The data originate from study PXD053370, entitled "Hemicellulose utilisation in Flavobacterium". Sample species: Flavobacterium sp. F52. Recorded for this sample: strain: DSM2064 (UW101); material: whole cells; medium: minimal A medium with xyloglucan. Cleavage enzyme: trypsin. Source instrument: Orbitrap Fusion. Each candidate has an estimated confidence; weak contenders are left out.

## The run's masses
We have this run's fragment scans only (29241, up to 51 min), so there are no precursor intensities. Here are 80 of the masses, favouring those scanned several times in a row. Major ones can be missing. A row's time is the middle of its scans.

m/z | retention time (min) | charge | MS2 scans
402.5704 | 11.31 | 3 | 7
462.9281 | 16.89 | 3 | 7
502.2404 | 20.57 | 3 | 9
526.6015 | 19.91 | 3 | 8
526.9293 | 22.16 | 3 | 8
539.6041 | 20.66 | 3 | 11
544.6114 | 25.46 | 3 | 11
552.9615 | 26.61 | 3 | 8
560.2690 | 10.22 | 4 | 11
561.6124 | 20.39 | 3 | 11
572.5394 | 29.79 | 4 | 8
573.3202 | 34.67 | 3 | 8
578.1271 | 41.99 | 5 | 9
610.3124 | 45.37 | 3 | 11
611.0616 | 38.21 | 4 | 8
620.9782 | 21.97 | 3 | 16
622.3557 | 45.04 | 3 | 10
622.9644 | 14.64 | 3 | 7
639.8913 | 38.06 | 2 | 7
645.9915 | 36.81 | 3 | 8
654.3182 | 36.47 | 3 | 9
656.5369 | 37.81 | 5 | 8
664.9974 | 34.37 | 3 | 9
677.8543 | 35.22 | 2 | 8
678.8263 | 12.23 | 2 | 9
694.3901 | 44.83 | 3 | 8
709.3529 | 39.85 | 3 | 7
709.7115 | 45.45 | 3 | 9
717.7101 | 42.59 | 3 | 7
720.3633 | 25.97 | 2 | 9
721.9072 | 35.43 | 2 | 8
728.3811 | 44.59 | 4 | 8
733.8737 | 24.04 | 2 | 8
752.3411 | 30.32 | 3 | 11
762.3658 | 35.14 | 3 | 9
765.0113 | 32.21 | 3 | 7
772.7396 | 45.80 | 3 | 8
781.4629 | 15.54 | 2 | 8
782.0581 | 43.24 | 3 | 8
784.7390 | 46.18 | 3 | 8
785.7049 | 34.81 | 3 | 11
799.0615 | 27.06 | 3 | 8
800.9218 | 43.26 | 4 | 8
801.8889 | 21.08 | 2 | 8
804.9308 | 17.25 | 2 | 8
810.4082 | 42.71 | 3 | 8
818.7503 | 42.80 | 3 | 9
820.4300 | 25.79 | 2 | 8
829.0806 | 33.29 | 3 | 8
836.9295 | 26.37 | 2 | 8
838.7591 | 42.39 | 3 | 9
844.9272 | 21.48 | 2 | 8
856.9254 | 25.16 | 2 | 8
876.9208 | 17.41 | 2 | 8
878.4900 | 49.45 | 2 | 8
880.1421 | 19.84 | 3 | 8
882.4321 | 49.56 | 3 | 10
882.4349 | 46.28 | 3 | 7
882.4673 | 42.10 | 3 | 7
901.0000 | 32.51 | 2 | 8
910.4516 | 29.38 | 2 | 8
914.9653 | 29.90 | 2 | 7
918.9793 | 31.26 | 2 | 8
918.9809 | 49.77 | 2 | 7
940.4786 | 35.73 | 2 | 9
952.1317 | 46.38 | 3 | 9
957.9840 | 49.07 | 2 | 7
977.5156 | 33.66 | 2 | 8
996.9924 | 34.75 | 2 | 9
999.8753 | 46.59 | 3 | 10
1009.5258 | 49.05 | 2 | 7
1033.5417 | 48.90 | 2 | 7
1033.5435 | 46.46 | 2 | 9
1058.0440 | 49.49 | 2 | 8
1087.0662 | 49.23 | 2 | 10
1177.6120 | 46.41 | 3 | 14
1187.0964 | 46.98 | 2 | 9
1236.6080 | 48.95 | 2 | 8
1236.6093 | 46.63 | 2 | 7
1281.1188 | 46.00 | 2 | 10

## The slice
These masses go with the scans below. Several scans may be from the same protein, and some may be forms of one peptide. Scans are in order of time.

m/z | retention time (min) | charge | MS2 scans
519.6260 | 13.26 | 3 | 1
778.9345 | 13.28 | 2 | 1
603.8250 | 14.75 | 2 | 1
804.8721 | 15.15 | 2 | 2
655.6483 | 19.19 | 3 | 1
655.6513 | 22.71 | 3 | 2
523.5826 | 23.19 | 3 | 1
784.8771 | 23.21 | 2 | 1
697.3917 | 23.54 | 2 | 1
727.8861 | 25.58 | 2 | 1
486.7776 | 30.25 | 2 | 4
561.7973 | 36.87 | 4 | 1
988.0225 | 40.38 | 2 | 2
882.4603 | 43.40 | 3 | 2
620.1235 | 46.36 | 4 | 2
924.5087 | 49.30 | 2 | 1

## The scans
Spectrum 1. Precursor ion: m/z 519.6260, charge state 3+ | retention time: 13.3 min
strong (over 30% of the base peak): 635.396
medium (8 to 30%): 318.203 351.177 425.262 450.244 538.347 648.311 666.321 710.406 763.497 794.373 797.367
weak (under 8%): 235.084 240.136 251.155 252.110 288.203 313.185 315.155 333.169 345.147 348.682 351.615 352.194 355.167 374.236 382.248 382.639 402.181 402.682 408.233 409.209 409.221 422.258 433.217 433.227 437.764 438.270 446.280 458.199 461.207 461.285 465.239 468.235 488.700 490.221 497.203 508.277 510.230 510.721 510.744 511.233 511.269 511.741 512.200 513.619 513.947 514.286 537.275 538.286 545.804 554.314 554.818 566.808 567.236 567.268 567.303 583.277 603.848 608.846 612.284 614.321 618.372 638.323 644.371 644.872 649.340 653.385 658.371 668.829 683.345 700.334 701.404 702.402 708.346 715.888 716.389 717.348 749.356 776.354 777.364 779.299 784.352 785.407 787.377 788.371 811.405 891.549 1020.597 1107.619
Call: HNVVSEQKPLHIR [high, 99%]
Explained peaks:
mz,ion
288.20,y2
425.26,y3
538.35,y4
635.40,y5
318.20,y5 2+
763.50,y6
382.25,y6 2+
891.55,y7
446.28,y7 2+
1020.60,y8
1107.62,y9
554.31,y9 2+
603.85,y10 2+
653.39,y11 2+
710.41,y12 2+
252.11,b2
351.18,b3
450.24,b4
537.28,b5
666.32,b6
794.37,b7
566.81,b10 2+
408.23,y3-NH3
618.37,y5-NH3
437.76,y7-NH3 2+
545.80,y9-NH3 2+
644.37,y11-H2O 2+
644.87,y11-NH3 2+
701.40,y12-H2O 2+
235.08,b2-NH3
333.17,b3-H2O
433.22,b4-NH3
648.31,b6-H2O
776.35,b7-H2O
777.36,b7-NH3
638.32,a6
513.62,p-H2O 3+
513.95,p-NH3 3+
313.19,int NVV
461.29,int PLHI
514.29,p-NH3 3+ isotope
554.82,y9 2+ isotope

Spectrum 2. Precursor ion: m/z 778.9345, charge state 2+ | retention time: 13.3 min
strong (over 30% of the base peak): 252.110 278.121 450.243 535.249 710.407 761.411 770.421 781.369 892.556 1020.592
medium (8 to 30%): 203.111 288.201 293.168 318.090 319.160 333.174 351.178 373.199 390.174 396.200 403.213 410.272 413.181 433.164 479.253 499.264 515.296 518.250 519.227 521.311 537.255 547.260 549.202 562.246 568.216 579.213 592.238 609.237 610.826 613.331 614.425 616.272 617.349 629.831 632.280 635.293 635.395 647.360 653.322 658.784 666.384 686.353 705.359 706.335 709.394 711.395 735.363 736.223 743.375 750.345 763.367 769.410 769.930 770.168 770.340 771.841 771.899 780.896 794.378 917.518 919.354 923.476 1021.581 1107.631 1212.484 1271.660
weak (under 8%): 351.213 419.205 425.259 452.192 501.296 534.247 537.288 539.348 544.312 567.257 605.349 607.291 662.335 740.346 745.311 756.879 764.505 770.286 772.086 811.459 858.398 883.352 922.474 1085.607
Same neutral mass as scan 1, in a different charge state and at about the same time. Recurring here: that scan's b5, b7, y2, y3, y5, y8, y9 and y12 2+.
Call: HNVVSEQKPLHIR [high, 99%]
Explained peaks:
mz,ion
288.20,y2
425.26,y3
635.40,y5
1020.59,y8
1107.63,y9
710.41,y12 2+
252.11,b2
351.18,b3
450.24,b4
537.29,b5
794.38,b7
922.47,b8
521.31,y4-NH3
769.93,p-H2O 2+
770.42,p-NH3 2+

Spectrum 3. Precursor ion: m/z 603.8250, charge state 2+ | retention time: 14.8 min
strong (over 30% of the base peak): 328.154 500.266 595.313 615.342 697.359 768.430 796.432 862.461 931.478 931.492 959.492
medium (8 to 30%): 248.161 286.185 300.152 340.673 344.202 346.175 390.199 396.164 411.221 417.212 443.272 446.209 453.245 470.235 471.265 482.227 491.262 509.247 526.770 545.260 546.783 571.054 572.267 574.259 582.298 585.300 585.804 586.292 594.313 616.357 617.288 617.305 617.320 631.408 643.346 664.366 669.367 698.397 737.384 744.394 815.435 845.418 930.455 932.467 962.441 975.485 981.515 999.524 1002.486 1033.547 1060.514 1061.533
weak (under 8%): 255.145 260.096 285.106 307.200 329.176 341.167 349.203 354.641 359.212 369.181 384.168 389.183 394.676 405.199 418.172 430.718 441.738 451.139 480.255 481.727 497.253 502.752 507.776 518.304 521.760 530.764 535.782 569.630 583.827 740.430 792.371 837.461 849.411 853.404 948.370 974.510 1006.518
Call: RNTVPEVYTK [fairly high, 95%]
Explained peaks:
mz,ion
248.16,y2
411.22,y3
471.27,b4
697.36,b6
796.43,b7
959.49,b8
480.26,b8 2+
530.76,b9 2+
340.67,b6-NH3 2+
390.20,b7-NH3 2+
521.76,b9-H2O 2+
344.20,a3
443.27,a4
669.37,a6
768.43,a7
931.49,a8
595.31,p-NH3 2+

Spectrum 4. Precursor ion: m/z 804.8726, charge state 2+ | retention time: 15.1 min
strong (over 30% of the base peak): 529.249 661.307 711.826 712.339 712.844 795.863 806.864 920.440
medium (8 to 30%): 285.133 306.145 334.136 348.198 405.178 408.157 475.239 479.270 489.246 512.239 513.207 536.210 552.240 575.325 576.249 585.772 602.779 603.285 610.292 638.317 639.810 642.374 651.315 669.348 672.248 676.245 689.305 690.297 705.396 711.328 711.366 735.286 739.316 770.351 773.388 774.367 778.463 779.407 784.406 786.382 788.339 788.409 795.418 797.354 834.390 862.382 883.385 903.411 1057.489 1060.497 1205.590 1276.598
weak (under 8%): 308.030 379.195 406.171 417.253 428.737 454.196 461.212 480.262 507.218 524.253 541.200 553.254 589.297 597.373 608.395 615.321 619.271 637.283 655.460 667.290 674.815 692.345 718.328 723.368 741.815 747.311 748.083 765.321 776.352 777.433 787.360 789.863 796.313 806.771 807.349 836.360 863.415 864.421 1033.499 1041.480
Call: ADFAFHGSETENKR [fairly high, 90%]
Explained peaks:
mz,ion
417.25,y3
863.42,y7
920.44,y8
1057.49,y9
529.25,y9 2+
602.78,y10 2+
638.32,y11 2+
711.83,y12 2+
334.14,b3
405.18,b4
552.24,b5
689.31,b6
903.41,y8-NH3
306.15,a3
661.31,a6
795.86,p-H2O 2+
603.29,y10 2+ isotope

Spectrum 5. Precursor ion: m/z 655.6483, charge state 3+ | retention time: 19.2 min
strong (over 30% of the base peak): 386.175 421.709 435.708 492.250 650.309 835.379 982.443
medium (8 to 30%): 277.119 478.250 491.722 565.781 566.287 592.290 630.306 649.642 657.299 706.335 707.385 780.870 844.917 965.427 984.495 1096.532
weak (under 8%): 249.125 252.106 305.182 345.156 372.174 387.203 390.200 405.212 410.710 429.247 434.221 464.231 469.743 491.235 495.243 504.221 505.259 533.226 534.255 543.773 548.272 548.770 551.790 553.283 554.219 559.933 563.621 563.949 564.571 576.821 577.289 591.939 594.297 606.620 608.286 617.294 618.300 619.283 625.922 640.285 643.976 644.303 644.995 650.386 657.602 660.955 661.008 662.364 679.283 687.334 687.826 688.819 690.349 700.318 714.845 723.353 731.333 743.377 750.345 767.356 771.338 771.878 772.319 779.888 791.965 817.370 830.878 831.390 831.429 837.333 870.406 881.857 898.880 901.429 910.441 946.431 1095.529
Call: FEKN[Deamidated]HNVIFENSAEASK [high, 98%]
Explained peaks:
mz,ion
305.18,y3
434.22,y4
505.26,y5
592.29,y6
706.34,y7
835.38,y8
982.44,y9
491.72,y9 2+
1095.53,y10
548.27,y10 2+
723.35,y13 2+
780.87,y14 2+
844.92,y15 2+
277.12,b2
405.21,b3
657.30,b5
771.34,b6
386.18,b6 2+
870.41,b7
435.71,b7 2+
492.25,b8 2+
565.78,b9 2+
630.31,b10 2+
687.33,b11 2+
830.88,b14 2+
345.16,y7-NH3 2+
817.37,y8-H2O
965.43,y9-NH3
714.85,y13-NH3 2+
387.20,b3-H2O
252.11,b4-NH3 2+
249.13,a2
649.64,p-H2O 3+
390.20,int IFE
548.77,y10 2+ isotope

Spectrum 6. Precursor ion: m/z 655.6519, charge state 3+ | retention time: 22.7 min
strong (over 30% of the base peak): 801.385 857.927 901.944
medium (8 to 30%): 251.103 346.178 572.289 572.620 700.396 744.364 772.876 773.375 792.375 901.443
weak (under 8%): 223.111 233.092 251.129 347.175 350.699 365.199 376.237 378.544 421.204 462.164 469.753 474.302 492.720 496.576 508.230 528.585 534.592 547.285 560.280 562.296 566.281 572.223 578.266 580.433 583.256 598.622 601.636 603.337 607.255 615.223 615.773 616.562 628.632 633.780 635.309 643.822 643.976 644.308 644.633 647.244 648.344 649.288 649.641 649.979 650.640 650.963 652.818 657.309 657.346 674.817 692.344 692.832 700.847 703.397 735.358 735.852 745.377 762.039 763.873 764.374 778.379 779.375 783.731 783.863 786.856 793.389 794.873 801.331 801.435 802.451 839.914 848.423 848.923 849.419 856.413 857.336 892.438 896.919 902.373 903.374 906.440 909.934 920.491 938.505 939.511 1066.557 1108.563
Call: YSIGGSNYGQHTPEVVTR [high, 99%]
Explained peaks:
mz,ion
474.30,y4
603.34,y5
700.40,y6
350.70,y6 2+
801.44,y7
938.51,y8
469.75,y8 2+
1066.56,y9
562.30,y10 2+
643.82,y11 2+
700.85,y12 2+
744.36,y13 2+
772.88,y14 2+
801.39,y15 2+
534.59,y15 3+
857.93,y16 2+
572.29,y16 3+
901.44,y17 2+
251.10,b2
421.20,b4
920.49,y8-H2O
635.31,y11-NH3 2+
692.34,y12-NH3 2+
735.36,y13-H2O 2+
735.85,y13-NH3 2+
763.87,y14-H2O 2+
764.37,y14-NH3 2+
792.38,y15-H2O 2+
848.92,y16-H2O 2+
849.42,y16-NH3 2+
892.44,y17-H2O 2+
233.09,b2-H2O
346.18,b3-H2O
786.86,b15-H2O 2+
223.11,a2
649.64,p-H2O 3+
649.98,p-NH3 3+
572.62,y16 3+ isotope
773.38,y14 2+ isotope
901.94,y17 2+ isotope

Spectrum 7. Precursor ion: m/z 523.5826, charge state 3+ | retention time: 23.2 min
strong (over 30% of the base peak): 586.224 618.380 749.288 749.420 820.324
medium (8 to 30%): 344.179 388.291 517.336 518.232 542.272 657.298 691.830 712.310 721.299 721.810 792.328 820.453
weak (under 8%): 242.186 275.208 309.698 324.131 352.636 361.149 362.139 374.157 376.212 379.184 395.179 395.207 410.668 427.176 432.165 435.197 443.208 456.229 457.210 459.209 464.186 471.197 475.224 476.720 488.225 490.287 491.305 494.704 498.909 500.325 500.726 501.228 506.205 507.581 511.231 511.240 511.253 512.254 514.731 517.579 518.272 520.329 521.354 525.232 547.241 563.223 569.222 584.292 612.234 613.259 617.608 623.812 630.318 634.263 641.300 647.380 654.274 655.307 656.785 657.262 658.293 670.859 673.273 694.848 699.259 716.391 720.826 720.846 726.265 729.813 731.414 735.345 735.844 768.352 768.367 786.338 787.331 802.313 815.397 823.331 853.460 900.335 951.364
Call: GEHFDYAMTELKK [high, 99%]
Explained peaks:
mz,ion
275.21,y2
388.29,y3
517.34,y4
618.38,y5
309.70,y5 2+
749.42,y6
820.45,y7
324.13,b3
471.20,b4
586.22,b5
749.29,b6
820.32,b7
410.67,b7 2+
951.36,b8
731.41,y6-H2O
802.31,b7-H2O
792.33,a7
517.58,p-H2O 3+
242.19,int LK
344.18,int TEL
362.14,int MTE
475.22,int MTEL
563.22,int HFDY

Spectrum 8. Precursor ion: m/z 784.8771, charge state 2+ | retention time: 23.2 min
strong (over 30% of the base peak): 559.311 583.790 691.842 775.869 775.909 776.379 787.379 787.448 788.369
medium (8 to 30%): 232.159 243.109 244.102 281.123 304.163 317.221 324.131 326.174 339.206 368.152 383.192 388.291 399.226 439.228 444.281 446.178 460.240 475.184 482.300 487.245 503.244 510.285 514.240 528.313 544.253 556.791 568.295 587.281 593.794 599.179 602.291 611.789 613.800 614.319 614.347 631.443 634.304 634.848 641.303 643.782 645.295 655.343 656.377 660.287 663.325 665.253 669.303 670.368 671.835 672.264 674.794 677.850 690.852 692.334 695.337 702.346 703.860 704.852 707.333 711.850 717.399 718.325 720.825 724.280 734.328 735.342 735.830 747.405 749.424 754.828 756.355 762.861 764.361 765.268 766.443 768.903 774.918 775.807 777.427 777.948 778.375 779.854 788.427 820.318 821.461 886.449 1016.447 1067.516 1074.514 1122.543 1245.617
The same neutral mass as scan 7, in a different charge state and at about the same time. The peaks in common include that scan's b3, b7, y3 and y6.
Call: GEHFDYAMTELKK [fairly high, 90%]
Explained peaks:
mz,ion
388.29,y3
749.42,y6
1245.62,y10
691.84,y11 2+
756.36,y12 2+
324.13,b3
820.32,b7
614.32,y10-H2O 2+
775.87,p-H2O 2+

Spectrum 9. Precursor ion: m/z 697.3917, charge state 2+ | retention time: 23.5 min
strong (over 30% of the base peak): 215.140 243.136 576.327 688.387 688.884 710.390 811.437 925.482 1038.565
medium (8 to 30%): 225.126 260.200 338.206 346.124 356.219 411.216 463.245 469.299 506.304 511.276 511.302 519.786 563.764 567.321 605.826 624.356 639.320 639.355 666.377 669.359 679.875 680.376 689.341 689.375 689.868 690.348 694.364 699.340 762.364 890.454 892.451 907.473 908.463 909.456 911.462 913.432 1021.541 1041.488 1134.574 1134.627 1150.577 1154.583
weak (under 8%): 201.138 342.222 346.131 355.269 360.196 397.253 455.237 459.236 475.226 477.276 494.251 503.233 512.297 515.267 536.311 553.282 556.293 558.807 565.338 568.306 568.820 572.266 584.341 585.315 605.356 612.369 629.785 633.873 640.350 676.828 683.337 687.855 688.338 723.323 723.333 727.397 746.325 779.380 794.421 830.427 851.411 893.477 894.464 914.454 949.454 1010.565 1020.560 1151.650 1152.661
Call: ELILNTAQNHLK [high, 99%]
Explained peaks:
mz,ion
260.20,y2
397.25,y3
511.30,y4
639.36,y5
710.39,y6
811.44,y7
925.48,y8
463.25,y8 2+
1038.57,y9
519.79,y9 2+
1151.65,y10
576.33,y10 2+
243.14,b2
356.22,b3
469.30,b4
1134.57,b10
794.42,y7-NH3
907.47,y8-H2O
908.46,y8-NH3
1020.56,y9-H2O
1021.54,y9-NH3
511.28,y9-NH3 2+
1134.63,y10-NH3
567.32,y10-H2O 2+
624.36,y11-NH3 2+
225.13,b2-H2O
338.21,b3-H2O
565.34,b5-H2O
666.38,b6-H2O
215.14,a2
688.39,p-H2O 2+
688.88,p-NH3 2+
1152.66,y10 isotope

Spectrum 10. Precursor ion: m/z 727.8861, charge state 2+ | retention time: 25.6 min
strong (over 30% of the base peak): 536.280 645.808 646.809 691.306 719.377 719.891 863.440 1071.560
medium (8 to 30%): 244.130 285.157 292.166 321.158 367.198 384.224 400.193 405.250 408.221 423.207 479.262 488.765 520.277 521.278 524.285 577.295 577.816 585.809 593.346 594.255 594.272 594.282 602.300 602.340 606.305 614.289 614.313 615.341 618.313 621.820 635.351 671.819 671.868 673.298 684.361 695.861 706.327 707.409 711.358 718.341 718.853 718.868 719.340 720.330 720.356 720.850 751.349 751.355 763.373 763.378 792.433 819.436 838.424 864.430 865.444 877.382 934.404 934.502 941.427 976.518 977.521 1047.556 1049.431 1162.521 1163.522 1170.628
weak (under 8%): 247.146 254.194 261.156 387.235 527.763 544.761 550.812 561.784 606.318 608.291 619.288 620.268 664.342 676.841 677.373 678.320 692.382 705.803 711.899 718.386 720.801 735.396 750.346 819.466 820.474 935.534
Call: NAVVHDNIIAFNK [high, 99%]
Explained peaks:
mz,ion
261.16,y2
408.22,y3
479.26,y4
819.47,y7
934.50,y8
1071.56,y9
536.28,y9 2+
1170.63,y10
585.81,y10 2+
635.35,y11 2+
285.16,b3
384.22,b4
521.28,b5
750.35,b7
863.44,b8
976.52,b9
488.77,b9 2+
1047.56,b10
524.29,b10 2+
244.13,y2-NH3
527.76,y9-NH3 2+
577.30,y10-NH3 2+
367.20,b4-NH3
619.29,b6-NH3
719.38,p-NH3 2+

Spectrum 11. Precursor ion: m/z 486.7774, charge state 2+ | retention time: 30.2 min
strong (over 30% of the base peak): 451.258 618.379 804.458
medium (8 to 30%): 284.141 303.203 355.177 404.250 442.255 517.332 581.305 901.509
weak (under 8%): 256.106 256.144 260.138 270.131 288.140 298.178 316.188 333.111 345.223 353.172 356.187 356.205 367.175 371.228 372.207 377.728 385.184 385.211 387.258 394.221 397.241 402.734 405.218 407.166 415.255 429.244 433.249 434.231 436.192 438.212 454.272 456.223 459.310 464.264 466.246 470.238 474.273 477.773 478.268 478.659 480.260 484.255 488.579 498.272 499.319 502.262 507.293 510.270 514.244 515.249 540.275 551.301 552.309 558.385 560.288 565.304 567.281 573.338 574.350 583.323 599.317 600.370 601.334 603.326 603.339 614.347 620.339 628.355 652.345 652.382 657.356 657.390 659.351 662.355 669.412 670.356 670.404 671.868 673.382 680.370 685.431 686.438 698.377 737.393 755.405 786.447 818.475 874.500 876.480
Call: APWTLTVGK [high, 99%]
Explained peaks:
mz,ion
303.20,y3
404.25,y4
517.33,y5
618.38,y6
804.46,y7
402.73,y7 2+
901.51,y8
451.26,y8 2+
355.18,b3
456.22,b4
670.36,b6
499.32,y5-H2O
600.37,y6-H2O
786.45,y7-H2O
394.22,y7-NH3 2+
442.26,y8-H2O 2+
438.21,b4-H2O
551.30,b5-H2O
652.35,b6-H2O
477.77,p-H2O 2+
478.27,p-NH3 2+
256.14,int PW-CO
284.14,int PW
298.18,int TLT-H2O
316.19,int TLT
367.18,int PWT-H2O
371.23,int LTVG
385.18,int PWT
415.26,int TLTV
498.27,int PWTL
502.26,int WTLT
599.32,int PWTLT

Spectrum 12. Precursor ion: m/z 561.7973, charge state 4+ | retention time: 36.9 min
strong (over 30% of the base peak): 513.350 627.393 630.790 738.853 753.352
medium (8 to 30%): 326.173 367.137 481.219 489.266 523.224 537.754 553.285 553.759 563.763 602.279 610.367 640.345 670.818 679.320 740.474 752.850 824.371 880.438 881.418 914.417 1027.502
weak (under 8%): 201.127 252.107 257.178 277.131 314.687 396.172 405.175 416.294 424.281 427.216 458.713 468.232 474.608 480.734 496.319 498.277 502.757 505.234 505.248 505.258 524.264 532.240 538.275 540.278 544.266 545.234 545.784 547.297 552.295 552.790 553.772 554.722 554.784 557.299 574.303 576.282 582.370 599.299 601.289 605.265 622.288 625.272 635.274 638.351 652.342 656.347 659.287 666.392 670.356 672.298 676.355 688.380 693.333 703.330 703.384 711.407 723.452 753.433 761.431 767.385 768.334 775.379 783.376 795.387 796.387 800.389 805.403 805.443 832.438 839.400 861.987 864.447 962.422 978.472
Call: HNN[Deamidated]GVIGMHLEGPFLNPLKR [fairly high, 90%]; alternatively HN[Deamidated]NGVIGMHLEGPFLNPLKR [very low, 5%]
The site of the modification is ambiguous.
Explained peaks for the leading candidate:
mz,ion
416.29,y3
513.35,y4
257.18,y4 2+
627.39,y5
740.47,y6
252.11,b2
367.14,b3
523.22,b5
693.33,b7
824.37,b8
481.22,b9 2+
537.75,b10 2+
602.28,b11 2+
630.79,b12 2+
679.32,b13 2+
752.85,b14 2+
496.32,y4-NH3
610.37,y5-NH3
723.45,y6-NH3
622.29,b12-NH3 2+
800.39,b15-H2O 2+
557.30,p-H2O 4+
753.35,b14 2+ isotope

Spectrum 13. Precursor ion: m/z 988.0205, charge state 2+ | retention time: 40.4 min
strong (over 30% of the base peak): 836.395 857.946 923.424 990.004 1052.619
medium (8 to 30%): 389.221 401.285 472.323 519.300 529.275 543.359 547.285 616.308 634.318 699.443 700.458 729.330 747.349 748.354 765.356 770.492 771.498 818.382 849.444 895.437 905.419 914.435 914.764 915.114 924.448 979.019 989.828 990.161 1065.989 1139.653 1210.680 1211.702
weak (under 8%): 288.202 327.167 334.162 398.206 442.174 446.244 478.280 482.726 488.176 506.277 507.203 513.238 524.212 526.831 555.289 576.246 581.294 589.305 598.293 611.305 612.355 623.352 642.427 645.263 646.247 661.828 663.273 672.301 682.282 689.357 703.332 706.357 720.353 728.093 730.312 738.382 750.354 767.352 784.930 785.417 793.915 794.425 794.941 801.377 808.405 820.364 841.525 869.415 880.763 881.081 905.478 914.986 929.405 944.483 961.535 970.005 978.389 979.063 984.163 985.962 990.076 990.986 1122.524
Call: FLQGTSMASPNAAGVAALIR [high, 99%]
Explained peaks:
mz,ion
288.20,y2
401.29,y3
472.32,y4
543.36,y5
642.43,y6
699.44,y7
770.49,y8
841.53,y9
478.28,y10 2+
1052.62,y11
1139.65,y12
1210.68,y13
793.92,y17 2+
857.95,y18 2+
389.22,b3
446.24,b4
547.29,b5
634.32,b6
765.36,b7
836.40,b8
923.42,b9
849.44,y18-NH3 2+
905.48,y19-H2O 2+
529.28,b5-H2O
616.31,b6-H2O
747.35,b7-H2O
818.38,b8-H2O
905.42,b9-H2O
808.41,a8
895.44,a9
979.02,p-H2O 2+

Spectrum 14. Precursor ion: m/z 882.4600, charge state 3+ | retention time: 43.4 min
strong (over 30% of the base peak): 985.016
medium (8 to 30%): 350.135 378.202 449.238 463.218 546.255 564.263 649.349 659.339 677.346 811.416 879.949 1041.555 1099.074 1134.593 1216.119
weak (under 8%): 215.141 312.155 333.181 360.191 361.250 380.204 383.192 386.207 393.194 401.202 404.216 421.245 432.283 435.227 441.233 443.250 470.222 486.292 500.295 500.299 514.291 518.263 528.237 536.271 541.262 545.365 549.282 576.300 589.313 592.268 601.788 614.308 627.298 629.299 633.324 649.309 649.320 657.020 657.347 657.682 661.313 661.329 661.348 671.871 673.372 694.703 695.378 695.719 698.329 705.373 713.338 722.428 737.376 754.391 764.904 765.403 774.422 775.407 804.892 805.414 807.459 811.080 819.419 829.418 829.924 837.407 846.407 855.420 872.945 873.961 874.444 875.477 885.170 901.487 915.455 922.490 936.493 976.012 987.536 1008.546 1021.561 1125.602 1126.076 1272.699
Call: TLYADLPLTEGEAHIVDFDLATLK [high, 99%]
Explained peaks:
mz,ion
361.25,y3
432.28,y4
545.37,y5
807.46,y7
922.49,y8
1021.56,y9
671.87,y12 2+
764.90,y14 2+
829.42,y15 2+
879.95,y16 2+
936.49,y17 2+
985.02,y18 2+
1041.56,y19 2+
1099.07,y20 2+
1134.59,y21 2+
1216.12,y22 2+
811.08,y22 3+
215.14,b2
378.20,b3
449.24,b4
564.26,b5
677.35,b6
976.01,y18-H2O 2+
1125.60,y21-H2O 2+
1126.08,y21-NH3 2+
360.19,b3-H2O
546.26,b5-H2O
659.34,b6-H2O
421.25,a4
536.27,a5
350.14,int YAD
401.20,int LTEG
441.23,int PLTE
463.22,int LYAD
627.30,int PLTEGE
765.40,y14 2+ isotope
829.92,y15 2+ isotope

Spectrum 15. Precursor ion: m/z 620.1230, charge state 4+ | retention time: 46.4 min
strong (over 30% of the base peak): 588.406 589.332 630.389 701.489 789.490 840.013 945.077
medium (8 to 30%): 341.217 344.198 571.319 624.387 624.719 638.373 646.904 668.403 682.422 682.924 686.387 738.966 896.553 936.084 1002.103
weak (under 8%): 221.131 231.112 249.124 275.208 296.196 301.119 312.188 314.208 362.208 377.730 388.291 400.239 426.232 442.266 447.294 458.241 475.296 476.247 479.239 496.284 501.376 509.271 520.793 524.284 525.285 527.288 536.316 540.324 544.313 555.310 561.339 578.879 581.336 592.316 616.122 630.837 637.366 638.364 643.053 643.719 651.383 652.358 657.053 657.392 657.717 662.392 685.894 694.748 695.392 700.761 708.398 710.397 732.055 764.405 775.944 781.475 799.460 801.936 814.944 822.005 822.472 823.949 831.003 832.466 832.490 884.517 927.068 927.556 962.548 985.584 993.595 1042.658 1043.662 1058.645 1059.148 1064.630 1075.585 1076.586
Call: FTILNPLTTIAHINNILSIIKK [high, 99%]
Explained peaks:
mz,ion
275.21,y2
388.29,y3
501.38,y4
588.41,y5
701.49,y6
1042.66,y9
646.90,y11 2+
682.42,y12 2+
738.97,y13 2+
789.49,y14 2+
840.01,y15 2+
896.55,y16 2+
945.08,y17 2+
630.39,y17 3+
1002.10,y18 2+
668.40,y18 3+
1058.65,y19 2+
249.12,b2
362.21,b3
475.30,b4
589.33,b5
686.39,b6
799.46,b7
832.47,b15 2+
831.00,y15-H2O 2+
936.08,y17-H2O 2+
993.60,y18-NH3 2+
231.11,b2-H2O
344.20,b3-H2O
571.32,b5-H2O
823.95,b15-NH3 2+
221.13,a2
447.29,a4
561.34,a5
296.20,int ILS-H2O
314.21,int ILS
341.22,int ILN
426.23,int NPLT
442.27,int TILN
682.92,y12 2+ isotope
1043.66,y9 isotope
1059.15,y19 2+ isotope

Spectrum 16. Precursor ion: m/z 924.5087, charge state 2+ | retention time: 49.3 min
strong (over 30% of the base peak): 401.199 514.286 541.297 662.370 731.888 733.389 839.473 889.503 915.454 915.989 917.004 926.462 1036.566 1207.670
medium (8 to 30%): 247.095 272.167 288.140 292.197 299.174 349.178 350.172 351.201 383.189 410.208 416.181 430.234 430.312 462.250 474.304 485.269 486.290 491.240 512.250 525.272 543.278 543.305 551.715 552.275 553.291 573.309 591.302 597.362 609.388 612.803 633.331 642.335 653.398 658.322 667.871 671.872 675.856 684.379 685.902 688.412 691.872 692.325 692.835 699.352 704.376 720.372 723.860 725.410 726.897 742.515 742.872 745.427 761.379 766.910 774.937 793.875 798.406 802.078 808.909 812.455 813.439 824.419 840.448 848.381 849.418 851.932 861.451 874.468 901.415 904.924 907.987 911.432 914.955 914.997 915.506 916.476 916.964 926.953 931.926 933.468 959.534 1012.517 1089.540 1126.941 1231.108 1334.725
Call: AVTEIQGLFQVSIIDSK [high, 99%]
Explained peaks:
mz,ion
349.18,y3
462.25,y4
662.37,y6
889.50,y8
1036.57,y9
1334.73,y12
667.87,y12 2+
401.20,b4
514.29,b5
642.34,b6
812.46,b8
959.53,b9
383.19,b4-H2O
486.29,a5
915.51,p-H2O 2+
915.99,p-NH3 2+

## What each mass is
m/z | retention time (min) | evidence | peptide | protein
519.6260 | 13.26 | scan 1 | HNVVSEQKPLHIR | Signal transduction histidine kinase LytS (A0A444W4R3)
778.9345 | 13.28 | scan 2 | HNVVSEQKPLHIR | Signal transduction histidine kinase LytS (A0A444W4R3)
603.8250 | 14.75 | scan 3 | RNTVPEVYTK | RagB/SusD domain-containing protein (A0A444VUV4)
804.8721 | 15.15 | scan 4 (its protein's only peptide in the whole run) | ADFAFHGSETENKR | Glucose--fructose oxidoreductase (A0AAC9CX76) (rests on one peptide)
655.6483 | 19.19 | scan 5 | FEKN[Deamidated]HNVIFENSAEASK | -
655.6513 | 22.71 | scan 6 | YSIGGSNYGQHTPEVVTR | RagB/SusD domain-containing protein (A0A444VUV4)
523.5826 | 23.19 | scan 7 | GEHFDYAMTELKK | -
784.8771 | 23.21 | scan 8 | GEHFDYAMTELKK | -
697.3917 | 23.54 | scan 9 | ELILNTAQNHLK | -
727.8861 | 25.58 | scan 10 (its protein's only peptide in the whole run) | NAVVHDNIIAFNK | yheI (rests on one peptide)
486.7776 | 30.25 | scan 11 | APWTLTVGK | -
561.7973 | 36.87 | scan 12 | HNN[Deamidated]GVIGMHLEGPFLNPLKR (site uncertain) | -
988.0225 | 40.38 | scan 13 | FLQGTSMASPNAAGVAALIR | -
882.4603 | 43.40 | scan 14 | TLYADLPLTEGEAHIVDFDLATLK | -
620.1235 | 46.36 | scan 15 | FTILNPLTTIAHINNILSIIKK | -
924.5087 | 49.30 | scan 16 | AVTEIQGLFQVSIIDSK | -

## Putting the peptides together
- Scans 3 and 6: 2 peptides of RagB/SusD domain-containing protein (NU08_3598, A0A444VUV4, Flavobacterium anhuiense). These scans cover residues 177-186 and 595-612 of its 646 residues.